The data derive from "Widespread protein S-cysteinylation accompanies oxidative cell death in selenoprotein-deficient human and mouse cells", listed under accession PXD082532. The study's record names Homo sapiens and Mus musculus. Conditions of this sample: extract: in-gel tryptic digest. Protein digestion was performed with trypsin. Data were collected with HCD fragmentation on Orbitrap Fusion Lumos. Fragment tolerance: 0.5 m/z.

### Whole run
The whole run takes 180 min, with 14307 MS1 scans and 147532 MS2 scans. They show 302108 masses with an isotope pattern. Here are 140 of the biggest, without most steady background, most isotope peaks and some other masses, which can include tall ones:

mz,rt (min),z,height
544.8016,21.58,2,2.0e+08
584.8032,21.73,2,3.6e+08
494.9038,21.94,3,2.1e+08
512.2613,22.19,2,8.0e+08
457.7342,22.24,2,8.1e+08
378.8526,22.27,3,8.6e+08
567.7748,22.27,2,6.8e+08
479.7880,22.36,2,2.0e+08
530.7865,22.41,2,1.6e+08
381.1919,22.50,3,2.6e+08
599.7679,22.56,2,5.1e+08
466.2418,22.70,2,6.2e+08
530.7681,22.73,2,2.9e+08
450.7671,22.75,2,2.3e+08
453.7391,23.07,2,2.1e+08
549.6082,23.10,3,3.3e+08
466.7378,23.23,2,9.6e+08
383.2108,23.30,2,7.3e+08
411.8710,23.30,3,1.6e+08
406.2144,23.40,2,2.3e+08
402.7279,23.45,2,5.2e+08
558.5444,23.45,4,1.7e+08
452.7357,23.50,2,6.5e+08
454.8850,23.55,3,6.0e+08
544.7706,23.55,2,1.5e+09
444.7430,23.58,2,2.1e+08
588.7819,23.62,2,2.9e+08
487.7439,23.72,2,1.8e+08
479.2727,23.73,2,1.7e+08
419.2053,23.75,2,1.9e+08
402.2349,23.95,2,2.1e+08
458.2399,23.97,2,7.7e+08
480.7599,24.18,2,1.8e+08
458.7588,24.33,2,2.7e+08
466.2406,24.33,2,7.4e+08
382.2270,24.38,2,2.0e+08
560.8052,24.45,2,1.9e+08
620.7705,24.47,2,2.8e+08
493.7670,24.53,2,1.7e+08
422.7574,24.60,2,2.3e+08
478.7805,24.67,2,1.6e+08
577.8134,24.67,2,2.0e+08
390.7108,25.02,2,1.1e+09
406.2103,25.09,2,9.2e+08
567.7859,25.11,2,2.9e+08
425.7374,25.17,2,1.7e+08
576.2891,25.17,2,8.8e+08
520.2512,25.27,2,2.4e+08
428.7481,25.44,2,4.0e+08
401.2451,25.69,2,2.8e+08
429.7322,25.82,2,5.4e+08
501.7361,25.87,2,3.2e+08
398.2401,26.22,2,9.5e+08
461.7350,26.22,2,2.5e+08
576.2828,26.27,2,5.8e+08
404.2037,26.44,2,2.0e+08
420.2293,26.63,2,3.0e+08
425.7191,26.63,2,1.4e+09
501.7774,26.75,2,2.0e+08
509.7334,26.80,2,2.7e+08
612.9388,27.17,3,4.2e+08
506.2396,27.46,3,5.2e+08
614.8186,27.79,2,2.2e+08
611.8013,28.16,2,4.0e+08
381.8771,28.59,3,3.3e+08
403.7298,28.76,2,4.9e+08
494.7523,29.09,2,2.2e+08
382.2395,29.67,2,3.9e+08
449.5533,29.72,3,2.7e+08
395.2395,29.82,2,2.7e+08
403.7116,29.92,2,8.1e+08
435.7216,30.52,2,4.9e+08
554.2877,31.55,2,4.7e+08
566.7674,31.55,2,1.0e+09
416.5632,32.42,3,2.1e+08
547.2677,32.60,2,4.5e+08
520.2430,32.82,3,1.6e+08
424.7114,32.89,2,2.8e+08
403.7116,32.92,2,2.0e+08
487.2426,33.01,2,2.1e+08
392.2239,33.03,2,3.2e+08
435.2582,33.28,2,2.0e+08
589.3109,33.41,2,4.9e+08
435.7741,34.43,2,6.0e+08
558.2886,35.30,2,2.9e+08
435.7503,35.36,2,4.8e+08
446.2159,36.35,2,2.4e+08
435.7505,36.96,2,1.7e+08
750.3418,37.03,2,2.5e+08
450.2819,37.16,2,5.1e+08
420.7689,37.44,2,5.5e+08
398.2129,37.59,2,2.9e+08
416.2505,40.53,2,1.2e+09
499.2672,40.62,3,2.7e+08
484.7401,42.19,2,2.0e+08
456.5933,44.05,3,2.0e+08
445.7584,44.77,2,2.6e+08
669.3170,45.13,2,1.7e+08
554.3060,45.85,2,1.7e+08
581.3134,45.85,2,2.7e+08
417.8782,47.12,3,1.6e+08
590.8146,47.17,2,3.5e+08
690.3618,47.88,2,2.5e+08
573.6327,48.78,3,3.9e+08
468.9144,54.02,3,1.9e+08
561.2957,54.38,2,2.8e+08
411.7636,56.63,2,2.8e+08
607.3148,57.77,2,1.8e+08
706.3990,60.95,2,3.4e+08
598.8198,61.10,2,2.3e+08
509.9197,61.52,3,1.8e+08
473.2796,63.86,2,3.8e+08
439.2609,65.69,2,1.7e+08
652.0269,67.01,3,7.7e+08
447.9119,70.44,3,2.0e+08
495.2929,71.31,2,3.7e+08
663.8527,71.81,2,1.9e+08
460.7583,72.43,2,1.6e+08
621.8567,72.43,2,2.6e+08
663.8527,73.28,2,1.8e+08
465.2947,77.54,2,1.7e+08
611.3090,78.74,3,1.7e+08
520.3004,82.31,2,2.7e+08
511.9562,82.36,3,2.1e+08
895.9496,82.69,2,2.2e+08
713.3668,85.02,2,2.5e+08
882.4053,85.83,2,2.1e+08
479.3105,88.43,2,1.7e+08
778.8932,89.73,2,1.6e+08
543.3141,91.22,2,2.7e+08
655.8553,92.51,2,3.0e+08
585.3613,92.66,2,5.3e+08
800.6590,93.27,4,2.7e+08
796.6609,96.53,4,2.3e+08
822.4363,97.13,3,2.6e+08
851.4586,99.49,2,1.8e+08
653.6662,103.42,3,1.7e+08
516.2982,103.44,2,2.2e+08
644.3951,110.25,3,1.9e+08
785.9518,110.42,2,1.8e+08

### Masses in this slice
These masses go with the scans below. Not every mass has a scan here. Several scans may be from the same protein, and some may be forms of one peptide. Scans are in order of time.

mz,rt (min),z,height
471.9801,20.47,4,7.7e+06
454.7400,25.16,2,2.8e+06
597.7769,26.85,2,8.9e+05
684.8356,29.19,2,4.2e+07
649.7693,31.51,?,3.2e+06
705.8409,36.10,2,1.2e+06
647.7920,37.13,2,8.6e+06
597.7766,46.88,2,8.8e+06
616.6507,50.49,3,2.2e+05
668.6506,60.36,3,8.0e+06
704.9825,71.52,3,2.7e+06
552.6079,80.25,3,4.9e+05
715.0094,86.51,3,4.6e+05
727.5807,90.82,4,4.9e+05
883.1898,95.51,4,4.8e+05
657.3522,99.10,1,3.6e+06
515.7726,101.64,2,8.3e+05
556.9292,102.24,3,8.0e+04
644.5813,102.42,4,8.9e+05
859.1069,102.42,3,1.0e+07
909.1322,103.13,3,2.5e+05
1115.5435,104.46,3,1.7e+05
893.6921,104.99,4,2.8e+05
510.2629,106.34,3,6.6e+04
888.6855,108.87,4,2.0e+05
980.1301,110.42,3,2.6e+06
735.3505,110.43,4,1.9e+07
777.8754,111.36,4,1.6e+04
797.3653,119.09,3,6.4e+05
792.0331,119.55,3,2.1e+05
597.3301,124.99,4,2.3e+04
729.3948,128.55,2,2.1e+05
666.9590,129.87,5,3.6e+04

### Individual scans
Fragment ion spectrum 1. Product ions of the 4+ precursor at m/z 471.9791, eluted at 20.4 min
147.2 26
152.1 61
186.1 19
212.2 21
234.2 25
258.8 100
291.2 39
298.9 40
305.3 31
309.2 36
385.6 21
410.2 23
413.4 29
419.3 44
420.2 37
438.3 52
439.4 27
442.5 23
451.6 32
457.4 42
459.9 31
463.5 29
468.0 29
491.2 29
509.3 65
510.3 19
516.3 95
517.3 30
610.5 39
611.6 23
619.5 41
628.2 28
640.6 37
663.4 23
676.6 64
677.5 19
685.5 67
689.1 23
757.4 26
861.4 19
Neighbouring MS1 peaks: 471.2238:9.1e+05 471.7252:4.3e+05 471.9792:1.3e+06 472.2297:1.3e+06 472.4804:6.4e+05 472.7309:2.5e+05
Matches:
  (+42.01)-HEEAPGHRPTTNPNASK	fair, 75%
Marked peaks:
147.2 26 y1
152.1 61 a1
186.1 19 n/a
212.2 21 n/a
234.2 25 y2
258.8 100 y5^2+
291.2 39 b2-18
298.9 40 n/a
305.3 31 y3
309.2 36 b2
385.6 21 b10^3+
410.2 23 a3
413.4 29 n/a
419.3 44 y4
420.2 37 n/a
438.3 52 b3
439.4 27 n/a
442.5 23 n/a
451.6 32 n/a
457.4 42 b12^3+
459.9 31 y13^3+
463.5 29 n/a
468.0 29 parent-18^4+
491.2 29 b4-18
509.3 65 b4
510.3 19 b4 M+1
516.3 95 y5
517.3 30 y5 M+1
610.5 39 n/a
611.6 23 n/a
619.5 41 b11-18^2+
628.2 28 n/a
640.6 37 y12^2+
663.4 23 b6
676.6 64 b12-18^2+
677.5 19 n/a
685.5 67 b12^2+
689.1 23 y13^2+
757.4 26 n/a
861.4 19 n/a

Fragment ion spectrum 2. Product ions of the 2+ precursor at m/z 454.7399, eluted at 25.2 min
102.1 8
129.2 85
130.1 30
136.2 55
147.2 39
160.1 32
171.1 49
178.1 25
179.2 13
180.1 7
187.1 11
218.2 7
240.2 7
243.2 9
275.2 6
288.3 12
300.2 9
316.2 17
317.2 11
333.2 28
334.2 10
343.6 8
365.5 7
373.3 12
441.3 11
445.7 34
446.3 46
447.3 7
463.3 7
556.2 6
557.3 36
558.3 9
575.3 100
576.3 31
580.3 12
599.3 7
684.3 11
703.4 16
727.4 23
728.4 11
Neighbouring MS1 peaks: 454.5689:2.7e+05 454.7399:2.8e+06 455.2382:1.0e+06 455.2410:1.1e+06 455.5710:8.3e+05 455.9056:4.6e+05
Matches:
  (+42.01)-YKELGEK	good, 90%
Marked peaks:
102.1 8 n/a
129.2 85 y1-18
130.1 30 n/a
136.2 55 Y immonium
147.2 39 y1
160.1 32 n/a
171.1 49 n/a
178.1 25 a1
179.2 13 n/a
180.1 7 n/a
187.1 11 n/a
218.2 7 n/a
240.2 7 n/a
243.2 9 n/a
275.2 6 n/a
288.3 12 y5^2+
300.2 9 n/a
316.2 17 b2-18 or y3-17
317.2 11 n/a
333.2 28 y3
334.2 10 b2
343.6 8 n/a
365.5 7 n/a
373.3 12 n/a
441.3 11 n/a
445.7 34 parent-18^2+
446.3 46 y4
447.3 7 y4 M+1
463.3 7 b3
556.2 6 n/a
557.3 36 n/a
558.3 9 n/a
575.3 100 y5
576.3 31 n/a
580.3 12 n/a
599.3 7 n/a
684.3 11 n/a
703.4 16 y6
727.4 23 n/a
728.4 11 n/a

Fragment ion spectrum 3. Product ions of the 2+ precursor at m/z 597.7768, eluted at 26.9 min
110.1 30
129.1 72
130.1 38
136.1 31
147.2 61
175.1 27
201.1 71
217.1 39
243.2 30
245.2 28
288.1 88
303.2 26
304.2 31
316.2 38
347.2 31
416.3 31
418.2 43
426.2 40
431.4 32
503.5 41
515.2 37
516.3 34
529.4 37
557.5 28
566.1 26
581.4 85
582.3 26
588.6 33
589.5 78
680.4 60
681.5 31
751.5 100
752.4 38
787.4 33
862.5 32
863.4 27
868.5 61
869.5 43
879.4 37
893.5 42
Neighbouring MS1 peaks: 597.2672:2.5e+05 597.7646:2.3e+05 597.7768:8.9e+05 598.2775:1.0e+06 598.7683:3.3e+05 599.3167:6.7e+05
Matches:
  C(+125.05)SQAVYAAEK	firm, 99%
Marked peaks:
110.1 30 n/a
129.1 72 y1-18
130.1 38 n/a
136.1 31 Y immonium
147.2 61 y1
175.1 27 n/a
201.1 71 a1
217.1 39 n/a
243.2 30 n/a
245.2 28 n/a
288.1 88 a2
303.2 26 n/a
304.2 31 n/a
316.2 38 b2
347.2 31 y3
416.3 31 a3
418.2 43 y4
426.2 40 b3-18
431.4 32 n/a
503.5 41 n/a
515.2 37 b4
516.3 34 n/a
529.4 37 n/a
557.5 28 n/a
566.1 26 n/a
581.4 85 y5
582.3 26 y5 M+1
588.6 33 parent-18^2+
589.5 78 n/a
680.4 60 y6
681.5 31 y6 M+1
751.5 100 y7
752.4 38 y7 M+1
787.4 33 n/a
862.5 32 n/a
863.4 27 n/a
868.5 61 n/a
869.5 43 n/a
879.4 37 y8
893.5 42 n/a

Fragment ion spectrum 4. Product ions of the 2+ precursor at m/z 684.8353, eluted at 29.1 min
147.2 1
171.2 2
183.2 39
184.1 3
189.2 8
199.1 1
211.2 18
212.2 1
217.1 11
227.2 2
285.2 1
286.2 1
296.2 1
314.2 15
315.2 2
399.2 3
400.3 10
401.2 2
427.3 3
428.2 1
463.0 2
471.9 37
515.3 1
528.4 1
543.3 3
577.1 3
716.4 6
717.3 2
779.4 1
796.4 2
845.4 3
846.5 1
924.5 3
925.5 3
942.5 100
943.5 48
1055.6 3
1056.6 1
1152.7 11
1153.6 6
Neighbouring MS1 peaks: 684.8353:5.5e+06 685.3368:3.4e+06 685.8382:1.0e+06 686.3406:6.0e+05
Matches:
  SEPIPESNDGPVK	firm, 99%
Marked peaks:
147.2 1 y1
171.2 2 n/a
183.2 39 n/a
184.1 3 n/a
189.2 8 a2
199.1 1 b2-18
211.2 18 n/a
212.2 1 n/a
217.1 11 b2
227.2 2 n/a
285.2 1 n/a
286.2 1 n/a
296.2 1 b3-18
314.2 15 b3
315.2 2 n/a
399.2 3 a4
400.3 10 y4
401.2 2 y4 M+1
427.3 3 b4
428.2 1 b4 M+1
463.0 2 n/a
471.9 37 y9^2+
515.3 1 y5
528.4 1 n/a
543.3 3 n/a
577.1 3 y11^2+
716.4 6 y7
717.3 2 y7 M+1
779.4 1 n/a
796.4 2 n/a
845.4 3 y8
846.5 1 y8 M+1
924.5 3 y9-18
925.5 3 n/a
942.5 100 y9
943.5 48 y9 M+1
1055.6 3 y10
1056.6 1 y10 M+1
1152.7 11 y11
1153.6 6 y11 M+1

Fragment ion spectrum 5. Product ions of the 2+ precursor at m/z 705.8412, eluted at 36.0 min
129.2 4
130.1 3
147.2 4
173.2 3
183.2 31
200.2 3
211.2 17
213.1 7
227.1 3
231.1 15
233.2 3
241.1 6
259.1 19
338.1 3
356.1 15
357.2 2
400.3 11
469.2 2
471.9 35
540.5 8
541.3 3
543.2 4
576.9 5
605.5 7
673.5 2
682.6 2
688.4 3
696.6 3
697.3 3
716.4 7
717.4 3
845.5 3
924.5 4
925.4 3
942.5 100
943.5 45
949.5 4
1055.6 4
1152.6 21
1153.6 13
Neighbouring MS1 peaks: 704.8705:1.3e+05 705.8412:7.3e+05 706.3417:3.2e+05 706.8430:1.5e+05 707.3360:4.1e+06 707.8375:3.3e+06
Relative to scan 4, this peptide measures about 42.01 Da heavier. Shared peaks include scan 4's y4, y7, y8, y9, y9^2+, y10, y11 and y11^2+. Shifted by that mass: that scan's b2 to 259.1, b3 to 356.1, b4 to 469.2.
Matches:
  (+42.01)-SEPIPESNDGPVK	good, 85%
Marked peaks:
129.2 4 y1-18
130.1 3 n/a
147.2 4 y1
173.2 3 n/a
183.2 31 n/a
200.2 3 n/a
211.2 17 n/a
213.1 7 n/a
227.1 3 n/a
231.1 15 a2
233.2 3 n/a
241.1 6 b2-18
259.1 19 b2
338.1 3 b3-18
356.1 15 b3
357.2 2 b3 M+1
400.3 11 y4
469.2 2 b4
471.9 35 y9^2+
540.5 8 n/a
541.3 3 n/a
543.2 4 n/a
576.9 5 y11^2+
605.5 7 n/a
673.5 2 n/a
682.6 2 n/a
688.4 3 n/a
696.6 3 n/a
697.3 3 n/a
716.4 7 y7
717.4 3 y7 M+1
845.5 3 y8
924.5 4 y9-18
925.4 3 n/a
942.5 100 y9
943.5 45 y9 M+1
949.5 4 n/a
1055.6 4 y10
1152.6 21 y11
1153.6 13 y11 M+1

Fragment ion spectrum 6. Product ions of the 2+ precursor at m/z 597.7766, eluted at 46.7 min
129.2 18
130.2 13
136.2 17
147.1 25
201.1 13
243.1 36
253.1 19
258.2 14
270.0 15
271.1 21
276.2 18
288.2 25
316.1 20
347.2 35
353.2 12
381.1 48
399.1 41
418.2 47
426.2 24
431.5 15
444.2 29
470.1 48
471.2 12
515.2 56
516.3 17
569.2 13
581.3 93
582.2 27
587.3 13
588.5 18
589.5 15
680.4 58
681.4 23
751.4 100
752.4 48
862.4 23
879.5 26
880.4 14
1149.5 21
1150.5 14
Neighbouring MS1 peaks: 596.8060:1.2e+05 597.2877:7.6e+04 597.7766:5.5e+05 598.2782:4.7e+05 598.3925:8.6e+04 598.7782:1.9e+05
The same precursor as scan 3, but 20 min later. The peaks in common include that scan's b4, y1, y3, y4, y5, y6, y7 and y8.
Matches:
  C(+125.05)SQAVYAAEK	firm, 99%
Marked peaks:
129.2 18 y1-18
130.2 13 n/a
136.2 17 Y immonium
147.1 25 y1
201.1 13 a1
243.1 36 n/a
253.1 19 n/a
258.2 14 y2-18
270.0 15 n/a
271.1 21 n/a
276.2 18 y2
288.2 25 a2
316.1 20 b2
347.2 35 y3
353.2 12 n/a
381.1 48 n/a
399.1 41 n/a
418.2 47 y4
426.2 24 b3-18
431.5 15 y8-18^2+
444.2 29 b3
470.1 48 n/a
471.2 12 n/a
515.2 56 b4
516.3 17 b4 M+1
569.2 13 n/a
581.3 93 y5
582.2 27 y5 M+1
587.3 13 n/a
588.5 18 n/a
589.5 15 n/a
680.4 58 y6
681.4 23 y6 M+1
751.4 100 y7
752.4 48 y7 M+1
862.4 23 y8-17
879.5 26 y8
880.4 14 y8 M+1
1149.5 21 n/a
1150.5 14 n/a

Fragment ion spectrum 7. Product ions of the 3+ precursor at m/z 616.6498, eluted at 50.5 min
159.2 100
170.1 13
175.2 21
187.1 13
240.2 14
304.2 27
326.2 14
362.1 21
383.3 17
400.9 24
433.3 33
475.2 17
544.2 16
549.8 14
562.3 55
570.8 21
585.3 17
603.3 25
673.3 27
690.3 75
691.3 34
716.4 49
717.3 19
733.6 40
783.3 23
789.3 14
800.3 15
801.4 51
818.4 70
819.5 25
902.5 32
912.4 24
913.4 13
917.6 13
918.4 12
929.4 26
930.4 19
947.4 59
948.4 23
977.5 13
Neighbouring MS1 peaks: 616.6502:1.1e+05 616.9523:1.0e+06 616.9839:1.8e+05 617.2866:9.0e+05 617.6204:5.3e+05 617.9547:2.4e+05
Matches:
  (+42.01)-KLVPLDYGEDDKNATK	speculative, 35%
Marked peaks:
159.2 100 n/a
170.1 13 n/a
175.2 21 n/a
187.1 13 n/a
240.2 14 n/a
304.2 27 n/a
326.2 14 n/a
362.1 21 n/a
383.3 17 b3
400.9 24 n/a
433.3 33 y4
475.2 17 n/a
544.2 16 y5-17
549.8 14 n/a
562.3 55 n/a
570.8 21 y10^2+
585.3 17 n/a
603.3 25 n/a
673.3 27 n/a
690.3 75 n/a
691.3 34 n/a
716.4 49 n/a
717.3 19 n/a
733.6 40 y13^2+
783.3 23 y14^2+
789.3 14 n/a
800.3 15 n/a
801.4 51 b14^2+
818.4 70 n/a
819.5 25 n/a
902.5 32 n/a
912.4 24 n/a
913.4 13 n/a
917.6 13 n/a
918.4 12 n/a
929.4 26 n/a
930.4 19 n/a
947.4 59 n/a
948.4 23 n/a
977.5 13 y9

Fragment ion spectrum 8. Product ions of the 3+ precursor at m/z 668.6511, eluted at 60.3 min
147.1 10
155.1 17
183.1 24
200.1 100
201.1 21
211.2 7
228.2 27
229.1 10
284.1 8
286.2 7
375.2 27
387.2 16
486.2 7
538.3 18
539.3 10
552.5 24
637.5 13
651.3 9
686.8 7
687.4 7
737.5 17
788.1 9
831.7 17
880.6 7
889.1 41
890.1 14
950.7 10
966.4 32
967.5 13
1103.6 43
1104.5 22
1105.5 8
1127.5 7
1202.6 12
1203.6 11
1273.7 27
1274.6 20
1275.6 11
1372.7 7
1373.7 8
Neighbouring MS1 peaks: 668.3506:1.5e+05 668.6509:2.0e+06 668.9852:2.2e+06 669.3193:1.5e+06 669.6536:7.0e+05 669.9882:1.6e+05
Matches:
  NLDSTTVAVHGEEIYC(+125.05)K	firm, 99%
Marked peaks:
147.1 10 y1
155.1 17 n/a
183.1 24 n/a
200.1 100 a2
201.1 21 n/a
211.2 7 b2-17
228.2 27 b2
229.1 10 n/a
284.1 8 n/a
286.2 7 n/a
375.2 27 y2
387.2 16 n/a
486.2 7 n/a
538.3 18 y3
539.3 10 n/a
552.5 24 y8^2+
637.5 13 y10^2+
651.3 9 y4
686.8 7 y11^2+
687.4 7 n/a
737.5 17 y12^2+
788.1 9 y13^2+
831.7 17 y14^2+
880.6 7 n/a
889.1 41 y15^2+
890.1 14 n/a
950.7 10 n/a
966.4 32 y7
967.5 13 y7 M+1
1103.6 43 y8
1104.5 22 y8 M+1
1105.5 8 n/a
1127.5 7 n/a
1202.6 12 y9
1203.6 11 y9 M+1
1273.7 27 y10
1274.6 20 y10 M+1
1275.6 11 n/a
1372.7 7 y11
1373.7 8 n/a

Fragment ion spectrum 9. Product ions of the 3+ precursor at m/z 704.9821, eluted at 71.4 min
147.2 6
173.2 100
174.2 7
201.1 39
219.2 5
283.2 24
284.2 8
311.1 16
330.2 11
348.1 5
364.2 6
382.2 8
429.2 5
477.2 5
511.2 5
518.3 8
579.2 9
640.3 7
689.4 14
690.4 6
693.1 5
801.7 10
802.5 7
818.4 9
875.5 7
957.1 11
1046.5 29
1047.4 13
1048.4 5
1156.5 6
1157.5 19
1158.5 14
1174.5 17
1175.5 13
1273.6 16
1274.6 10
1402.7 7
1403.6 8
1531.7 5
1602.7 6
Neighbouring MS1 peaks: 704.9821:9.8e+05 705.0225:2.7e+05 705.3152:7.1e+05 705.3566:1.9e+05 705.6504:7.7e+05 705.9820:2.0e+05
Matches:
  TVYFAEEVQC(+125.05)EGNSFHK	firm, 99%
Marked peaks:
147.2 6 y1
173.2 100 a2
174.2 7 n/a
201.1 39 b2
219.2 5 n/a
283.2 24 n/a
284.2 8 y2
311.1 16 n/a
330.2 11 n/a
348.1 5 n/a
364.2 6 b3
382.2 8 n/a
429.2 5 n/a
477.2 5 n/a
511.2 5 b4
518.3 8 y4
579.2 9 y9-17^2+ or y9-18^2+
640.3 7 n/a
689.4 14 y6
690.4 6 y6 M+1
693.1 5 n/a
801.7 10 y13^2+
802.5 7 n/a
818.4 9 y7
875.5 7 y14^2+
957.1 11 y15^2+
1046.5 29 y8
1047.4 13 y8 M+1
1048.4 5 n/a
1156.5 6 y9-18
1157.5 19 y9-17
1158.5 14 y9-17 M+1
1174.5 17 y9
1175.5 13 y9 M+1
1273.6 16 y10
1274.6 10 y10 M+1
1402.7 7 y11
1403.6 8 y11 M+1
1531.7 5 y12
1602.7 6 y13

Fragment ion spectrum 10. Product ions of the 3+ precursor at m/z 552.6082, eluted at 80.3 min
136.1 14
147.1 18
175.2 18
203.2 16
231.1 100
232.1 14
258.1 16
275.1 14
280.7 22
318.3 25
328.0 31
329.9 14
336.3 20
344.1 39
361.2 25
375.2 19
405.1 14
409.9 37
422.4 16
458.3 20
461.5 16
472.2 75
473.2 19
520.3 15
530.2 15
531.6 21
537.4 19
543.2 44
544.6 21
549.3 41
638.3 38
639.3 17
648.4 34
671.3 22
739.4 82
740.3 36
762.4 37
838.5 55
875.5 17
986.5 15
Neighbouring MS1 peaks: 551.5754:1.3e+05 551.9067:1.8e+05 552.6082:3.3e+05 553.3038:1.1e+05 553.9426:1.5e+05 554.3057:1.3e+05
Matches:
  (+26.02)-FGIQAQM(+15.99)VTTDFQK	good, 90%
Marked peaks:
136.1 14 n/a
147.1 18 y1
175.2 18 n/a
203.2 16 a2
231.1 100 b2
232.1 14 n/a
258.1 16 y2-17
275.1 14 y2
280.7 22 n/a
318.3 25 n/a
328.0 31 n/a
329.9 14 n/a
336.3 20 b6^2+
344.1 39 b3
361.2 25 n/a
375.2 19 n/a
405.1 14 y3-17
409.9 37 b7^2+
422.4 16 y3
458.3 20 n/a
461.5 16 n/a
472.2 75 b4
473.2 19 b4 M+1
520.3 15 y4-17
530.2 15 n/a
531.6 21 n/a
537.4 19 y4
543.2 44 b5
544.6 21 n/a
549.3 41 n/a
638.3 38 y5
639.3 17 y5 M+1
648.4 34 n/a
671.3 22 b6
739.4 82 y6
740.3 36 y6 M+1
762.4 37 n/a
838.5 55 y7
875.5 17 n/a
986.5 15 n/a

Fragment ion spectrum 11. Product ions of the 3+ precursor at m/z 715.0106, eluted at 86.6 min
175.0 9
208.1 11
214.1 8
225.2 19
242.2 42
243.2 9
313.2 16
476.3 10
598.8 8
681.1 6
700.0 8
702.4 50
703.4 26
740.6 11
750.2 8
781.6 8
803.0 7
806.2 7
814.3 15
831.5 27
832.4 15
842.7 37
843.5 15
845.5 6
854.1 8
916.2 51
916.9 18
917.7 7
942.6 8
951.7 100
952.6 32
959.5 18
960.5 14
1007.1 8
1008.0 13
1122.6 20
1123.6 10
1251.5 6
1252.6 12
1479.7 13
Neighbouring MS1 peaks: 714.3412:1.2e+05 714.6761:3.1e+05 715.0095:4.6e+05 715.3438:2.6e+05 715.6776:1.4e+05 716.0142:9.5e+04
Matches:
  LQAFGFC(+125.05)EYKEPESTLR	firm, 99%
Marked peaks:
175.0 9 y1
208.1 11 n/a
214.1 8 a2
225.2 19 b2-17
242.2 42 b2
243.2 9 n/a
313.2 16 b3
476.3 10 y4
598.8 8 n/a
681.1 6 n/a
700.0 8 n/a
702.4 50 y6
703.4 26 y6 M+1
740.6 11 y11^2+
750.2 8 n/a
781.6 8 n/a
803.0 7 n/a
806.2 7 n/a
814.3 15 y12^2+ or y7-17
831.5 27 y7
832.4 15 y7 M+1
842.7 37 y13^2+
843.5 15 n/a
845.5 6 n/a
854.1 8 n/a
916.2 51 y14^2+
916.9 18 n/a
917.7 7 n/a
942.6 8 y8-17 or y15-18^2+
951.7 100 y15^2+
952.6 32 n/a
959.5 18 y8
960.5 14 n/a
1007.1 8 n/a
1008.0 13 n/a
1122.6 20 y9
1123.6 10 y9 M+1
1251.5 6 y10
1252.6 12 n/a
1479.7 13 y11

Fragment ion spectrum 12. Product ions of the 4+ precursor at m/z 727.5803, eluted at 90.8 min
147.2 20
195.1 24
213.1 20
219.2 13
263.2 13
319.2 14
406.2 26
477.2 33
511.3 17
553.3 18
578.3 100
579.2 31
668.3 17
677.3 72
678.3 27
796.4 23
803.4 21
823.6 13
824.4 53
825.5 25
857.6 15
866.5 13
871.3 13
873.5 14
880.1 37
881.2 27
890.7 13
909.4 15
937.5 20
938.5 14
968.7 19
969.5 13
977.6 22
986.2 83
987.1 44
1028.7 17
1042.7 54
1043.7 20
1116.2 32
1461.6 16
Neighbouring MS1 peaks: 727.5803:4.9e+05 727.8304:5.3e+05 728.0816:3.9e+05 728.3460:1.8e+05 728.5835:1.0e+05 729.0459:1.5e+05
Matches:
  GHGDSVDQLC(+125.05)WHPSNPDLFVTASGDK	firm, 99%
Marked peaks:
147.2 20 y1
195.1 24 b2
213.1 20 n/a
219.2 13 n/a
263.2 13 n/a
319.2 14 y3
406.2 26 y4
477.2 33 y5
511.3 17 n/a
553.3 18 b6
578.3 100 y6
579.2 31 y6 M+1
668.3 17 b7
677.3 72 y7
678.3 27 y7 M+1
796.4 23 b8
803.4 21 n/a
823.6 13 n/a
824.4 53 y8
825.5 25 y8 M+1
857.6 15 n/a
866.5 13 n/a
871.3 13 n/a
873.5 14 n/a
880.1 37 b15^2+
881.2 27 n/a
890.7 13 n/a
909.4 15 b9
937.5 20 y9
938.5 14 y9 M+1
968.7 19 n/a
969.5 13 n/a
977.6 22 n/a
986.2 83 b17^2+
987.1 44 n/a
1028.7 17 n/a
1042.7 54 b18^2+
1043.7 20 n/a
1116.2 32 b19^2+
1461.6 16 n/a

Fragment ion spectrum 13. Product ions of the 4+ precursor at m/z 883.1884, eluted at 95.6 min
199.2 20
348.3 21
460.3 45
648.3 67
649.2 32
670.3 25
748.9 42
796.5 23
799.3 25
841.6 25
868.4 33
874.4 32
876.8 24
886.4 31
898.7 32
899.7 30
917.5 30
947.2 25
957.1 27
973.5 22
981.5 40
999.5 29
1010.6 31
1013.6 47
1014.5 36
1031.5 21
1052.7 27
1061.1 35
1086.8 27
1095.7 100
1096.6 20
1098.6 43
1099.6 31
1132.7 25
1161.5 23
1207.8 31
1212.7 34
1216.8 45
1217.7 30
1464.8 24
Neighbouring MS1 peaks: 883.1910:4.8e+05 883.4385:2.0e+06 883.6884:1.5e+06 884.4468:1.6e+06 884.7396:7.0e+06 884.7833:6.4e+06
Matches:
  FAHTNVESLVNEYDDNGEGIILFRPSHLTNK	good, 90%
Marked peaks:
199.2 20 n/a
348.3 21 n/a
460.3 45 n/a
648.3 67 n/a
649.2 32 n/a
670.3 25 b6
748.9 42 n/a
796.5 23 y7
799.3 25 b7
841.6 25 y15^2+
868.4 33 n/a
874.4 32 n/a
876.8 24 n/a
886.4 31 b8
898.7 32 y16^2+
899.7 30 n/a
917.5 30 n/a
947.2 25 y17-18^2+
957.1 27 n/a
973.5 22 b26^3+
981.5 40 b9-18
999.5 29 b9
1010.6 31 n/a
1013.6 47 y18^2+
1014.5 36 n/a
1031.5 21 n/a
1052.7 27 n/a
1061.1 35 n/a
1086.8 27 n/a
1095.7 100 n/a
1096.6 20 n/a
1098.6 43 b10
1099.6 31 n/a
1132.7 25 n/a
1161.5 23 n/a
1207.8 31 n/a
1212.7 34 y10
1216.8 45 y21^2+
1217.7 30 n/a
1464.8 24 n/a

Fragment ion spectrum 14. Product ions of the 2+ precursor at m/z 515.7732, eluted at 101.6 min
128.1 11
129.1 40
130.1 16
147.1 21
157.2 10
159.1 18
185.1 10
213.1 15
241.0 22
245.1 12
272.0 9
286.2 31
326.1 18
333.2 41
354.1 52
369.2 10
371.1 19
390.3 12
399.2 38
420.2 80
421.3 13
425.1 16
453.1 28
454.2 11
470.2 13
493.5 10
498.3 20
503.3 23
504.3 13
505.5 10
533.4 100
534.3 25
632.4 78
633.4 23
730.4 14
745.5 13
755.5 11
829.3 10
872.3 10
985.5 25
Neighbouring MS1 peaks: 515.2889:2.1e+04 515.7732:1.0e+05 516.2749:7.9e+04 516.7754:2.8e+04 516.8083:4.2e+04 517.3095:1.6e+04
Matches:
  C(+125.05)GLVLSWK	firm, 99%
Marked peaks:
128.1 11 n/a
129.1 40 y1-18
130.1 16 n/a
147.1 21 y1
157.2 10 n/a
159.1 18 W immonium
185.1 10 n/a
213.1 15 n/a
241.0 22 n/a
245.1 12 n/a
272.0 9 n/a
286.2 31 b2
326.1 18 n/a
333.2 41 y2
354.1 52 n/a
369.2 10 n/a
371.1 19 a3
390.3 12 n/a
399.2 38 b3
420.2 80 y3
421.3 13 y3 M+1
425.1 16 n/a
453.1 28 n/a
454.2 11 n/a
470.2 13 a4
493.5 10 n/a
498.3 20 b4
503.3 23 n/a
504.3 13 n/a
505.5 10 n/a
533.4 100 y4
534.3 25 y4 M+1
632.4 78 y5
633.4 23 y5 M+1
730.4 14 n/a
745.5 13 y6
755.5 11 n/a
829.3 10 n/a
872.3 10 n/a
985.5 25 n/a

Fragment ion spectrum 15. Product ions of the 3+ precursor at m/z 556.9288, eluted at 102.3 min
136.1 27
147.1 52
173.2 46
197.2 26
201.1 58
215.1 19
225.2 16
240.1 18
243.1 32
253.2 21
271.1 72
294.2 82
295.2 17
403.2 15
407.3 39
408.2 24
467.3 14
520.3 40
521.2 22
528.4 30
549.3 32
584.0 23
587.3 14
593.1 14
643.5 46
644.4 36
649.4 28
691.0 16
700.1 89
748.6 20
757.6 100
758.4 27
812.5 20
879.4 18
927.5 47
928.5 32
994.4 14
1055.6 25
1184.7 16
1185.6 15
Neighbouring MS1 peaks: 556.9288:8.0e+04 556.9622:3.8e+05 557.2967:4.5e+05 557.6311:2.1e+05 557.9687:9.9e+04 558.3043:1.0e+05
Matches:
  DGIPEDLDGNLEEPR	speculative, 30%
Marked peaks:
136.1 27 n/a
147.1 52 n/a
173.2 46 b2
197.2 26 n/a
201.1 58 n/a
215.1 19 n/a
225.2 16 n/a
240.1 18 n/a
243.1 32 n/a
253.2 21 n/a
271.1 72 n/a
294.2 82 n/a
295.2 17 n/a
403.2 15 n/a
407.3 39 n/a
408.2 24 n/a
467.3 14 n/a
520.3 40 n/a
521.2 22 n/a
528.4 30 n/a
549.3 32 n/a
584.0 23 n/a
587.3 14 n/a
593.1 14 n/a
643.5 46 y5
644.4 36 n/a
649.4 28 n/a
691.0 16 n/a
700.1 89 n/a
748.6 20 n/a
757.6 100 y6
758.4 27 y6 M+1
812.5 20 n/a
879.4 18 n/a
927.5 47 n/a
928.5 32 n/a
994.4 14 n/a
1055.6 25 n/a
1184.7 16 n/a
1185.6 15 n/a

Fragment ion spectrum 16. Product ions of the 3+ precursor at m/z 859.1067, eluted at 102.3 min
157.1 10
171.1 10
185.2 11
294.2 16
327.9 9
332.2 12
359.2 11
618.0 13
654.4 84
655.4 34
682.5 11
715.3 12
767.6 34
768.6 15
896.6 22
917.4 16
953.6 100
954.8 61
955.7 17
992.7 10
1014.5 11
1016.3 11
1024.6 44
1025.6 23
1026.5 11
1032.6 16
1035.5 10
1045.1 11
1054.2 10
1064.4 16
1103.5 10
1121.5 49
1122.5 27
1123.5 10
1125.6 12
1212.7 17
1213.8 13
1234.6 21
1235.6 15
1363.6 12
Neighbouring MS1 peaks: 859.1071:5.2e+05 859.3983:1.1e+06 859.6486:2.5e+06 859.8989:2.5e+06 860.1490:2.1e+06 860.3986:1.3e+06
Matches:
  TFSHELSDFGLESTAGEIPVVAIR	firm, 99%
Marked peaks:
157.1 10 y1-18
171.1 10 n/a
185.2 11 n/a
294.2 16 n/a
327.9 9 y6^2+
332.2 12 n/a
359.2 11 y3
618.0 13 b11^2+
654.4 84 y6
655.4 34 y6 M+1
682.5 11 b12^2+
715.3 12 b6
767.6 34 y7
768.6 15 y7 M+1
896.6 22 y8
917.4 16 b8
953.6 100 y9
954.8 61 y9 M+1
955.7 17 n/a
992.7 10 n/a
1014.5 11 n/a
1016.3 11 n/a
1024.6 44 y10
1025.6 23 y10 M+1
1026.5 11 n/a
1032.6 16 n/a
1035.5 10 n/a
1045.1 11 n/a
1054.2 10 n/a
1064.4 16 b9
1103.5 10 b10-18
1121.5 49 b10
1122.5 27 b10 M+1
1123.5 10 n/a
1125.6 12 y11
1212.7 17 y12
1213.8 13 y12 M+1
1234.6 21 b11
1235.6 15 b11 M+1
1363.6 12 b12

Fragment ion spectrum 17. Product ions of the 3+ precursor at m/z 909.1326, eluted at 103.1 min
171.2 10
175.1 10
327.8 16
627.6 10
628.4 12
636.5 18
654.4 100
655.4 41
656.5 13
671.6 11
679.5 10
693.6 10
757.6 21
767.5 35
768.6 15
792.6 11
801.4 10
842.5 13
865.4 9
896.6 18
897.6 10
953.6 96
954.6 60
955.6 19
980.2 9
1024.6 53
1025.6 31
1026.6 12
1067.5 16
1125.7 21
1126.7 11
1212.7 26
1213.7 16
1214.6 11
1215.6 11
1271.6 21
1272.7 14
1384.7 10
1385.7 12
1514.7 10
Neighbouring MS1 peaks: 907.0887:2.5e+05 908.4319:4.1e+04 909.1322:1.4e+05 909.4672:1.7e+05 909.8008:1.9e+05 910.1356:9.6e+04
Against scan 16, this peptide measures about 150.08 Da heavier. Recurring here: that scan's y6, y6^2+, y7, y8, y9, y10, y11 and y12. Shifted by that mass, divided by the ion's charge: scan 16's b6 to 865.4 (b7 here), b8 to 1067.5 (b9 here), b10 to 1271.6 (b11 here), b11 to 1384.7 (b12 here), b12^2+ to 757.6 (b13^2+ here).
Matches:
  KTFSHELSDFGLESTAGEIPVVAIR + a sodium ion in place of a proton (+21.982 Da) (site open)	good, 90%
Marked peaks:
171.2 10 n/a
175.1 10 y1
327.8 16 y6^2+
627.6 10 n/a
628.4 12 n/a
636.5 18 b11^2+
654.4 100 y6
655.4 41 y6 M+1
656.5 13 n/a
671.6 11 y13^2+
679.5 10 n/a
693.6 10 n/a
757.6 21 b13^2+
767.5 35 y7
768.6 15 y7 M+1
792.6 11 n/a
801.4 10 n/a
842.5 13 b15-18^2+
865.4 9 b7
896.6 18 y8
897.6 10 y8 M+1
953.6 96 y9
954.6 60 y9 M+1
955.6 19 n/a
980.2 9 b18^2+
1024.6 53 y10
1025.6 31 y10 M+1
1026.6 12 n/a
1067.5 16 b9
1125.7 21 y11
1126.7 11 y11 M+1
1212.7 26 y12
1213.7 16 y12 M+1
1214.6 11 n/a
1215.6 11 n/a
1271.6 21 b11
1272.7 14 b11 M+1
1384.7 10 b12
1385.7 12 n/a
1514.7 10 n/a

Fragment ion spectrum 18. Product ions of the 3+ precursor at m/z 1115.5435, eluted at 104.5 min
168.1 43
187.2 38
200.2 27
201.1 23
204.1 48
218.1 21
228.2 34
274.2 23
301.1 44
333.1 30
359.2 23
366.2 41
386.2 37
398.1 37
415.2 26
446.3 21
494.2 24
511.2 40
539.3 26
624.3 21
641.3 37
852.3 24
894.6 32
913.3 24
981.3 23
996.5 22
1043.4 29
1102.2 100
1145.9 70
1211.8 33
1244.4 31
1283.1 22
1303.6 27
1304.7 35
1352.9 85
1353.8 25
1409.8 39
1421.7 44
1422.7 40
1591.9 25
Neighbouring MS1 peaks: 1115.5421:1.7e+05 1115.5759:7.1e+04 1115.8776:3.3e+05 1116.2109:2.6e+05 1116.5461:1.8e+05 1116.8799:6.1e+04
Matches:
  GENINIC(+125.05)WSPDGQTIAVGNKDDVVTFIDAK	good, 90%
Marked peaks:
168.1 43 n/a
187.2 38 b2
200.2 27 y2-18
201.1 23 n/a
204.1 48 n/a
218.1 21 y2
228.2 34 n/a
274.2 23 n/a
301.1 44 b3
333.1 30 y3
359.2 23 n/a
366.2 41 n/a
386.2 37 a4
398.1 37 n/a
415.2 26 n/a
446.3 21 y4
494.2 24 n/a
511.2 40 b5-17
539.3 26 n/a
624.3 21 b6-17
641.3 37 b6
852.3 24 b7-17
894.6 32 y17-18^2+
913.3 24 b16^2+
981.3 23 n/a
996.5 22 y19^2+
1043.4 29 n/a
1102.2 100 y21^2+
1145.9 70 y22^2+
1211.8 33 n/a
1244.4 31 n/a
1283.1 22 n/a
1303.6 27 n/a
1304.7 35 n/a
1352.9 85 y24^2+
1353.8 25 n/a
1409.8 39 n/a
1421.7 44 y13
1422.7 40 y13 M+1
1591.9 25 y15

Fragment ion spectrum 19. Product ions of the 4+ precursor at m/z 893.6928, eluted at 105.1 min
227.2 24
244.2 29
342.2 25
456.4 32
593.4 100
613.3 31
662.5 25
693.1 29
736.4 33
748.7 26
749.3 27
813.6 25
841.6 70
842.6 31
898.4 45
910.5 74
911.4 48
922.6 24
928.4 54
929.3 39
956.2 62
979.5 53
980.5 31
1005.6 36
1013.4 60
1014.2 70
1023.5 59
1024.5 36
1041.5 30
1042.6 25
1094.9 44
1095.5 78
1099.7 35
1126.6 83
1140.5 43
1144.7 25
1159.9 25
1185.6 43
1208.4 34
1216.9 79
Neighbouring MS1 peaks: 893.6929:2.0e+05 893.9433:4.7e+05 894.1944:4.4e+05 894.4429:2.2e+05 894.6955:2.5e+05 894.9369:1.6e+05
Matches: no confident match

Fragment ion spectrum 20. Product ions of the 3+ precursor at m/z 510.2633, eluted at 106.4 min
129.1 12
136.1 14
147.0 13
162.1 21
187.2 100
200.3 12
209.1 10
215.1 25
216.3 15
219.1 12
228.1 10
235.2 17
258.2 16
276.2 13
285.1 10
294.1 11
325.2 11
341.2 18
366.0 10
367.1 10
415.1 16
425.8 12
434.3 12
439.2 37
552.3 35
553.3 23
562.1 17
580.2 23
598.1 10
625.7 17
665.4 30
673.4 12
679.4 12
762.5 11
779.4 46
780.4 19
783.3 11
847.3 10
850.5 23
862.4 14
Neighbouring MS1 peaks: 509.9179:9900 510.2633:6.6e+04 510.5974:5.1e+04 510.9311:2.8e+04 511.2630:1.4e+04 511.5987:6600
Matches:
  TLMSM(+15.99)VANLLYEK	tentative, 60%
  TLM(+15.99)SMVANLLYEK	speculative, 35%
Same sequence; the site is what is uncertain.
Marked peaks for the first candidate:
129.1 12 y1-18
136.1 14 Y immonium
147.0 13 y1
162.1 21 n/a
187.2 100 a2
200.3 12 n/a
209.1 10 n/a
215.1 25 b2
216.3 15 n/a
219.1 12 n/a
228.1 10 n/a
235.2 17 n/a
258.2 16 y2-18
276.2 13 y2
285.1 10 n/a
294.1 11 n/a
325.2 11 n/a
341.2 18 n/a
366.0 10 n/a
367.1 10 n/a
415.1 16 b4-18
425.8 12 y7^2+
434.3 12 n/a
439.2 37 y3
552.3 35 y4
553.3 23 n/a
562.1 17 n/a
580.2 23 b5
598.1 10 n/a
625.7 17 n/a
665.4 30 y5
673.4 12 n/a
679.4 12 b6
762.5 11 n/a
779.4 46 y6
780.4 19 y6 M+1
783.3 11 n/a
847.3 10 n/a
850.5 23 y7
862.4 14 n/a

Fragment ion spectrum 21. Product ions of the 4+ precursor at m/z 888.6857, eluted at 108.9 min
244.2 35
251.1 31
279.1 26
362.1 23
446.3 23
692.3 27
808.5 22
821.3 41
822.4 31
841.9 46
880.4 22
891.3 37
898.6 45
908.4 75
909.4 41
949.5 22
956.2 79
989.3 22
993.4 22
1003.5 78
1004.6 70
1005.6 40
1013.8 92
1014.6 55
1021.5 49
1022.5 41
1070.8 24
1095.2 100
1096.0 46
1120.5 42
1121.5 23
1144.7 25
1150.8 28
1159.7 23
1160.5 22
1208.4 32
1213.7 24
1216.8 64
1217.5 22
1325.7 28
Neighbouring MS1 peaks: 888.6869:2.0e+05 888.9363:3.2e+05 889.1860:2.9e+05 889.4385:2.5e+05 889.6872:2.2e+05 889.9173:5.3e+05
Matches:
  FAHTNVESLVNEYDDNGEGIILFRPSHLTNK and a sodium ion in place of a proton (+21.982 Da), position not fixed by the fragments	tentative, 40%
Marked peaks:
244.2 35 y2-17
251.1 31 n/a
279.1 26 n/a
362.1 23 y3
446.3 23 n/a
692.3 27 n/a
808.5 22 n/a
821.3 41 b7
822.4 31 n/a
841.9 46 y15^2+
880.4 22 a8
891.3 37 b8-17
898.6 45 y16^2+
908.4 75 b8
909.4 41 b8 M+1
949.5 22 n/a
956.2 79 y17^2+
989.3 22 n/a
993.4 22 a9
1003.5 78 b9-18
1004.6 70 n/a
1005.6 40 n/a
1013.8 92 y18^2+
1014.6 55 n/a
1021.5 49 b9
1022.5 41 n/a
1070.8 24 n/a
1095.2 100 y19^2+
1096.0 46 n/a
1120.5 42 b10
1121.5 23 b10 M+1
1144.7 25 n/a
1150.8 28 y20-18^2+
1159.7 23 y20^2+
1160.5 22 n/a
1208.4 32 n/a
1213.7 24 n/a
1216.8 64 y21^2+
1217.5 22 b11-17
1325.7 28 y11

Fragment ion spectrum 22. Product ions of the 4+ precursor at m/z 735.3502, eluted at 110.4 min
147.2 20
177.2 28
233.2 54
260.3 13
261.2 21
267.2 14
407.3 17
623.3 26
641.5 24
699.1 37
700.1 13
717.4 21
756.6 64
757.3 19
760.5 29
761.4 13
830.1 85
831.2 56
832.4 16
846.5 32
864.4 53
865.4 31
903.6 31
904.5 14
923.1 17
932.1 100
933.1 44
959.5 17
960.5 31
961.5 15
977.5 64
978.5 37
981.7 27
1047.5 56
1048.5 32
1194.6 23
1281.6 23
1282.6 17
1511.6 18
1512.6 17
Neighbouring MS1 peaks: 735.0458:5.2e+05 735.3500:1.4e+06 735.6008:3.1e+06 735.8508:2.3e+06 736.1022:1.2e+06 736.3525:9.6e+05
Matches:
  FISDKDASIVGFFDDSFSEAHSEFLK	firm, 99%
Marked peaks:
147.2 20 y1
177.2 28 n/a
233.2 54 a2
260.3 13 y2
261.2 21 b2
267.2 14 n/a
407.3 17 y3
623.3 26 y5
641.5 24 y11^2+
699.1 37 y12^2+
700.1 13 n/a
717.4 21 n/a
756.6 64 y13^2+
757.3 19 n/a
760.5 29 y6
761.4 13 y6 M+1
830.1 85 y14^2+
831.2 56 n/a
832.4 16 n/a
846.5 32 b8-18
864.4 53 b8
865.4 31 b8 M+1
903.6 31 y15^2+
904.5 14 n/a
923.1 17 y16-18^2+
932.1 100 y16^2+
933.1 44 n/a
959.5 17 b9-18
960.5 31 y8
961.5 15 y8 M+1
977.5 64 b9
978.5 37 b9 M+1
981.7 27 y17^2+
1047.5 56 y9
1048.5 32 y9 M+1
1194.6 23 y10
1281.6 23 y11
1282.6 17 y11 M+1
1511.6 18 y13
1512.6 17 y13 M+1

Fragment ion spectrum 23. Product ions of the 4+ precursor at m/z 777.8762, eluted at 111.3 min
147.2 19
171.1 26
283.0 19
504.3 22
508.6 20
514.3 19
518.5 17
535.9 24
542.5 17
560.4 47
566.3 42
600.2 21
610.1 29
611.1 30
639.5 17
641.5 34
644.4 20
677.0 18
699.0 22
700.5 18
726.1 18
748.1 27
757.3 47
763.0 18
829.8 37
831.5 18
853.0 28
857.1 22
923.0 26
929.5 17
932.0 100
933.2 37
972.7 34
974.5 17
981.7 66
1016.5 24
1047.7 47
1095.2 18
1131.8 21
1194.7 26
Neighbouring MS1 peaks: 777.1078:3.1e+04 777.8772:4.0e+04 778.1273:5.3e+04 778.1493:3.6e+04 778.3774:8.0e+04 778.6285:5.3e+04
Compared with scan 22, the neutral mass is about 170.10 Da heavier. The peaks in common include scan 22's y1, y9, y10, y11^2+, y12^2+, y16^2+ and y17^2+.
Matches:
  (+42.01)-KFISDKDASIVGFFDDSFSEAHSEFLK	good, 85%
Marked peaks:
147.2 19 y1
171.1 26 b1
283.0 19 n/a
504.3 22 n/a
508.6 20 n/a
514.3 19 n/a
518.5 17 n/a
535.9 24 n/a
542.5 17 n/a
560.4 47 n/a
566.3 42 n/a
600.2 21 n/a
610.1 29 b16^3+
611.1 30 n/a
639.5 17 n/a
641.5 34 y11^2+
644.4 20 n/a
677.0 18 n/a
699.0 22 y12^2+
700.5 18 n/a
726.1 18 b13^2+
748.1 27 n/a
757.3 47 n/a
763.0 18 n/a
829.8 37 y14^2+ or b22^3+
831.5 18 y7
853.0 28 n/a
857.1 22 b15^2+
923.0 26 y16-18^2+
929.5 17 b8-18
932.0 100 y16^2+
933.2 37 n/a
972.7 34 y17-18^2+
974.5 17 n/a
981.7 66 y17^2+
1016.5 24 b9-18
1047.7 47 y9
1095.2 18 n/a
1131.8 21 n/a
1194.7 26 y10

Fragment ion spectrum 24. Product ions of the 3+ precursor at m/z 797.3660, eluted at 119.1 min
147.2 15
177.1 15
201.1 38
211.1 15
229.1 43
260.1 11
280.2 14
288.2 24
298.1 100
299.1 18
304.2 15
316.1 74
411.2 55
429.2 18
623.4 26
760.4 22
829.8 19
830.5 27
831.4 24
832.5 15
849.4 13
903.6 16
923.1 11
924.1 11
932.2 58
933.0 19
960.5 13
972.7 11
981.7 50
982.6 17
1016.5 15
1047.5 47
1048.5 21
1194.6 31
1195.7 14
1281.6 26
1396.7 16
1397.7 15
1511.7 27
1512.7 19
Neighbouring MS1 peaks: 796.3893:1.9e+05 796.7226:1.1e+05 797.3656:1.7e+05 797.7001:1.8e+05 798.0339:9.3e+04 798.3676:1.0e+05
Compared with scan 23, the neutral mass is about 718.40 Da lighter. The peaks in common include that scan's y1, y7, y9, y10, y16^2+ and y17^2+.
Matches:
  (+42.01)-DASIVGFFDDSFSEAHSEFLK	good, 85%
Marked peaks:
147.2 15 y1
177.1 15 n/a
201.1 38 a2
211.1 15 b2-18
229.1 43 b2
260.1 11 y2
280.2 14 n/a
288.2 24 a3
298.1 100 b3-18
299.1 18 n/a
304.2 15 n/a
316.1 74 b3
411.2 55 b4-18
429.2 18 b4
623.4 26 y5
760.4 22 y6
829.8 19 y14^2+
830.5 27 n/a
831.4 24 y7
832.5 15 y7 M+1
849.4 13 n/a
903.6 16 y15^2+
923.1 11 y16-18^2+
924.1 11 n/a
932.2 58 y16^2+
933.0 19 n/a
960.5 13 y8
972.7 11 n/a
981.7 50 y17^2+
982.6 17 n/a
1016.5 15 n/a
1047.5 47 y9
1048.5 21 y9 M+1
1194.6 31 y10
1195.7 14 y10 M+1
1281.6 26 y11
1396.7 16 y12
1397.7 15 y12 M+1
1511.7 27 y13
1512.7 19 y13 M+1

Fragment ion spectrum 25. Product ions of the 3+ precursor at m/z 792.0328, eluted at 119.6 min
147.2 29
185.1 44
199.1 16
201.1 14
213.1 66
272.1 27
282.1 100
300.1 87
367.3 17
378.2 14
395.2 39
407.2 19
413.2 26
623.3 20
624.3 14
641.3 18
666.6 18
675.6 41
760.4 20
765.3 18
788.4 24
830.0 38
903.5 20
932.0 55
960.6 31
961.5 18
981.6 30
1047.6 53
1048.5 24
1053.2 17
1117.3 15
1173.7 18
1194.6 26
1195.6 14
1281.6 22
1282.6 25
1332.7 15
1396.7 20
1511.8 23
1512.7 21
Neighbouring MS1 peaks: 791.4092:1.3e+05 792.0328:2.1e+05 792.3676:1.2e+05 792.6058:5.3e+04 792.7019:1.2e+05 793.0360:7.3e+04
Against scan 24, the neutral mass is about 16.00 Da lighter. Recurring here: scan 24's y10, y11, y12, y13, y14^2+, y15^2+, y16^2+ and y17^2+. Shifted by that mass: scan 24's b2 to 213.1, b3 to 300.1, b4 to 413.2.
Matches:
  (+26.02)-DASIVGFFDDSFSEAHSEFLK	fair, 80%
Marked peaks:
147.2 29 y1
185.1 44 a2
199.1 16 n/a
201.1 14 n/a
213.1 66 b2
272.1 27 a3
282.1 100 b3-18
300.1 87 b3
367.3 17 n/a
378.2 14 n/a
395.2 39 b4-18
407.2 19 y3
413.2 26 b4
623.3 20 y5
624.3 14 n/a
641.3 18 y11^2+
666.6 18 n/a
675.6 41 n/a
760.4 20 y6
765.3 18 n/a
788.4 24 n/a
830.0 38 y14^2+
903.5 20 y15^2+
932.0 55 y16^2+
960.6 31 y8
961.5 18 y8 M+1
981.6 30 y17^2+
1047.6 53 y9
1048.5 24 y9 M+1
1053.2 17 n/a
1117.3 15 y20^2+
1173.7 18 n/a
1194.6 26 y10
1195.6 14 y10 M+1
1281.6 22 y11
1282.6 25 n/a
1332.7 15 n/a
1396.7 20 y12
1511.8 23 y13
1512.7 21 y13 M+1

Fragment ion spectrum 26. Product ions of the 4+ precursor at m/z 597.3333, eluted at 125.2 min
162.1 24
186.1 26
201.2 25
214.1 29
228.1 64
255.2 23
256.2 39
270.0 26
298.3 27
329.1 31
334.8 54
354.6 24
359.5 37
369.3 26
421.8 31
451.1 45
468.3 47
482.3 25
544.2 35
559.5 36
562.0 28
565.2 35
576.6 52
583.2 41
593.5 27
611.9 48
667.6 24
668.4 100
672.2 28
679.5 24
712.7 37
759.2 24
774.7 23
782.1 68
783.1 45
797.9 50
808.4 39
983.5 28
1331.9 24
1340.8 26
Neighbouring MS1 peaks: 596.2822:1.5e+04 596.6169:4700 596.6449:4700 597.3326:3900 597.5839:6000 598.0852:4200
Matches:
  (+42.01)-VNIVDLQQVINVDLIHIENR	tentative, 40%
Marked peaks:
162.1 24 n/a
186.1 26 n/a
201.2 25 n/a
214.1 29 n/a
228.1 64 a2
255.2 23 n/a
256.2 39 b2
270.0 26 n/a
298.3 27 n/a
329.1 31 n/a
334.8 54 y5^2+
354.6 24 n/a
359.5 37 n/a
369.3 26 b3
421.8 31 n/a
451.1 45 n/a
468.3 47 b4
482.3 25 n/a
544.2 35 n/a
559.5 36 n/a
562.0 28 n/a
565.2 35 n/a
576.6 52 n/a
583.2 41 b5 or b10^2+
593.5 27 n/a
611.9 48 y10^2+
667.6 24 n/a
668.4 100 y5 or y11^2+
672.2 28 n/a
679.5 24 b6-17
712.7 37 n/a
759.2 24 n/a
774.7 23 n/a
782.1 68 y13^2+
783.1 45 n/a
797.9 50 n/a
808.4 39 n/a
983.5 28 n/a
1331.9 24 n/a
1340.8 26 n/a

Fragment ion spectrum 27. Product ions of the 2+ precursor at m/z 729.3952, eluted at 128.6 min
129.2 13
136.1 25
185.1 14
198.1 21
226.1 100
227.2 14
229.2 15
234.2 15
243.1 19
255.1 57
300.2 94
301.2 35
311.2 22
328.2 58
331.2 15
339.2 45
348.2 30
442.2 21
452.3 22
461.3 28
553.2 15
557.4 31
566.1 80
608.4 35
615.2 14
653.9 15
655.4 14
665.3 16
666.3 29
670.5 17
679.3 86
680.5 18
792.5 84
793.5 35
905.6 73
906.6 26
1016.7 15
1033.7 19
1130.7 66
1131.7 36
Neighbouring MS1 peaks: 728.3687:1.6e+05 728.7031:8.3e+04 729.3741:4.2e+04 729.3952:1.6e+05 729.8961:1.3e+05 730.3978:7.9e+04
Matches:
  C(+125.05)VPQIIAFLNSK	firm, 99%
Marked peaks:
129.2 13 y1-18
136.1 25 n/a
185.1 14 n/a
198.1 21 n/a
226.1 100 n/a
227.2 14 n/a
229.2 15 n/a
234.2 15 y2
243.1 19 n/a
255.1 57 n/a
300.2 94 a2
301.2 35 n/a
311.2 22 n/a
328.2 58 b2
331.2 15 y3-17 or y6-18^2+
339.2 45 n/a
348.2 30 y3
442.2 21 n/a
452.3 22 n/a
461.3 28 y4
553.2 15 b4
557.4 31 n/a
566.1 80 y10^2+
608.4 35 y5
615.2 14 y11^2+
653.9 15 n/a
655.4 14 n/a
665.3 16 n/a
666.3 29 b5
670.5 17 n/a
679.3 86 y6
680.5 18 y6 M+1
792.5 84 y7
793.5 35 y7 M+1
905.6 73 y8
906.6 26 y8 M+1
1016.7 15 y9-17
1033.7 19 y9
1130.7 66 y10
1131.7 36 y10 M+1

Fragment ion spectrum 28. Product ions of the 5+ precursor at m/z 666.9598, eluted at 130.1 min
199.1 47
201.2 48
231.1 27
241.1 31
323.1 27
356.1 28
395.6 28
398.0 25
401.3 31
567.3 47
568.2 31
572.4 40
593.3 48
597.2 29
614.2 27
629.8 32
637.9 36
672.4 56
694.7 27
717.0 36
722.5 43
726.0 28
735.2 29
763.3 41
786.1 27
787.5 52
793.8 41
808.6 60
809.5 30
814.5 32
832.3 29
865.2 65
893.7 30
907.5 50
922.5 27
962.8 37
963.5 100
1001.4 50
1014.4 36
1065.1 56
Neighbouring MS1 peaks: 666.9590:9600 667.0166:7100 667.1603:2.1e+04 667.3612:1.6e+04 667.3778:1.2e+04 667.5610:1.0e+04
Matches:
  VTEDPALILHLTSVLLFQFSTHSMLHAPGR	good, 90%
Marked peaks:
199.1 47 n/a
201.2 48 b2
231.1 27 n/a
241.1 31 n/a
323.1 27 n/a
356.1 28 n/a
395.6 28 n/a
398.0 25 n/a
401.3 31 n/a
567.3 47 n/a
568.2 31 n/a
572.4 40 n/a
593.3 48 n/a
597.2 29 y11^2+
614.2 27 n/a
629.8 32 n/a
637.9 36 n/a
672.4 56 n/a
694.7 27 n/a
717.0 36 n/a
722.5 43 n/a
726.0 28 n/a
735.2 29 y13^2+
763.3 41 n/a
786.1 27 n/a
787.5 52 n/a
793.8 41 n/a
808.6 60 y14^2+
809.5 30 n/a
814.5 32 n/a
832.3 29 n/a
865.2 65 y15^2+
893.7 30 n/a
907.5 50 n/a
922.5 27 n/a
962.8 37 n/a
963.5 100 n/a
1001.4 50 y27^3+
1014.4 36 y18^2+
1065.1 56 y19^2+

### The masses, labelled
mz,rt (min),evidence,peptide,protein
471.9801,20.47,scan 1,(+42.01)-HEEAPGHRPTTNPNASK (uncertain),"CSRP1, if the peptide is right"
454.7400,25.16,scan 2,(+42.01)-YKELGEK,PDIA3
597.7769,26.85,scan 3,C(+125.05)SQAVYAAEK,CSRP1
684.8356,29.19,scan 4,SEPIPESNDGPVK,PDIA3
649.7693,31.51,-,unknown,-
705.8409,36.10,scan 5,(+42.01)-SEPIPESNDGPVK,PDIA3
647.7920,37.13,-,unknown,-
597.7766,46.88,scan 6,C(+125.05)SQAVYAAEK,CSRP1
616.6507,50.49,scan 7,(+42.01)-KLVPLDYGEDDKNATK (only a guess),"RBM25, if the peptide is right"
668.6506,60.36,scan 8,NLDSTTVAVHGEEIYC(+125.05)K,CSRP1
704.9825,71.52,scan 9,TVYFAEEVQC(+125.05)EGNSFHK,CSRP1
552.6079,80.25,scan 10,(+26.02)-FGIQAQM(+15.99)VTTDFQK,PSMB3
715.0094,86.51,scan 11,LQAFGFC(+125.05)EYKEPESTLR,RBM25
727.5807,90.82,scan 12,GHGDSVDQLC(+125.05)WHPSNPDLFVTASGDK,THOC3
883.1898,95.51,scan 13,FAHTNVESLVNEYDDNGEGIILFRPSHLTNK,PDIA3
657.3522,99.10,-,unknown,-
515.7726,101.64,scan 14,C(+125.05)GLVLSWK,RBM25
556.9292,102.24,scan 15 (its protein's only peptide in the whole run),DGIPEDLDGNLEEPR (only a guess),"TAF11L12 (or a close relative), if the peptide is right (rests on one peptide)"
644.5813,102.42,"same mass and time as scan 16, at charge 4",TFSHELSDFGLESTAGEIPVVAIR,PDIA3
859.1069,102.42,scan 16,TFSHELSDFGLESTAGEIPVVAIR,PDIA3
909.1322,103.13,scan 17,"KTFSHELSDFGLESTAGEIPVVAIR and a sodium ion in place of a proton (+21.982 Da), position not fixed by the fragments",PDIA3
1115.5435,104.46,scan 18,GENINIC(+125.05)WSPDGQTIAVGNKDDVVTFIDAK,THOC3
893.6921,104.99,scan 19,unknown,-
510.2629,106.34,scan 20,TLMSM(+15.99)VANLLYEK (site uncertain),PSMB3
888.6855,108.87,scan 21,FAHTNVESLVNEYDDNGEGIILFRPSHLTNK + a sodium ion in place of a proton (+21.982 Da) (site open) (only a guess),"PDIA3, if the peptide is right"
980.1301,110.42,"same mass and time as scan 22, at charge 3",FISDKDASIVGFFDDSFSEAHSEFLK,PDIA3
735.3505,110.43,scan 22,FISDKDASIVGFFDDSFSEAHSEFLK,PDIA3
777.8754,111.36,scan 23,(+42.01)-KFISDKDASIVGFFDDSFSEAHSEFLK,PDIA3
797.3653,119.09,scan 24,(+42.01)-DASIVGFFDDSFSEAHSEFLK,PDIA3
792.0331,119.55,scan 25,(+26.02)-DASIVGFFDDSFSEAHSEFLK (uncertain),"PDIA3, if the peptide is right"
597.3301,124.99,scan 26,(+42.01)-VNIVDLQQVINVDLIHIENR (only a guess),"UFL1, if the peptide is right"
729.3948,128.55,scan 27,C(+125.05)VPQIIAFLNSK,UFL1
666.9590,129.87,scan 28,VTEDPALILHLTSVLLFQFSTHSMLHAPGR,UFL1

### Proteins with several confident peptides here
- Scans 2, 4, 5, 13, 16, 17, 22, 23 and 24: 8 peptides of Protein disulfide-isomerase A3 (PDIA3, P30101, Homo sapiens). These scans cover residues 147-173, 184-214, 305-329, 367-379 and 416-422 of its 505 residues. Scans 21 and 25 may belong here too.
- Scans 3, 6, 8 and 9: 3 peptides of Cysteine and glycine-rich protein 1 (CSRP1, P21291, Homo sapiens). These scans cover residues 16-32, 43-59 and 122-131 of its 193 residues. Scan 1 may belong here too.
- Scans 10 and 20: 2 peptides of Proteasome subunit beta type-3 (PSMB3, P49720, Homo sapiens). These scans cover residues 28-41 and 86-98 of its 205 residues.
- Scans 11 and 14: 2 peptides of RNA-binding protein 25 (RBM25, P49756, Homo sapiens). These scans cover residues 110-117 and 126-142 of its 843 residues. Scan 7 may belong here too.
- Scans 12 and 18: 2 peptides of THO complex subunit 3 (THOC3, Q96J01, Homo sapiens). These scans cover residues 97-122 and 142-171 of its 351 residues.
- Scans 27 and 28: 2 peptides of E3 UFM1-protein ligase 1 (UFL1, O94874, Homo sapiens). These scans cover residues 678-719 of its 794 residues. Scan 26 may belong here too.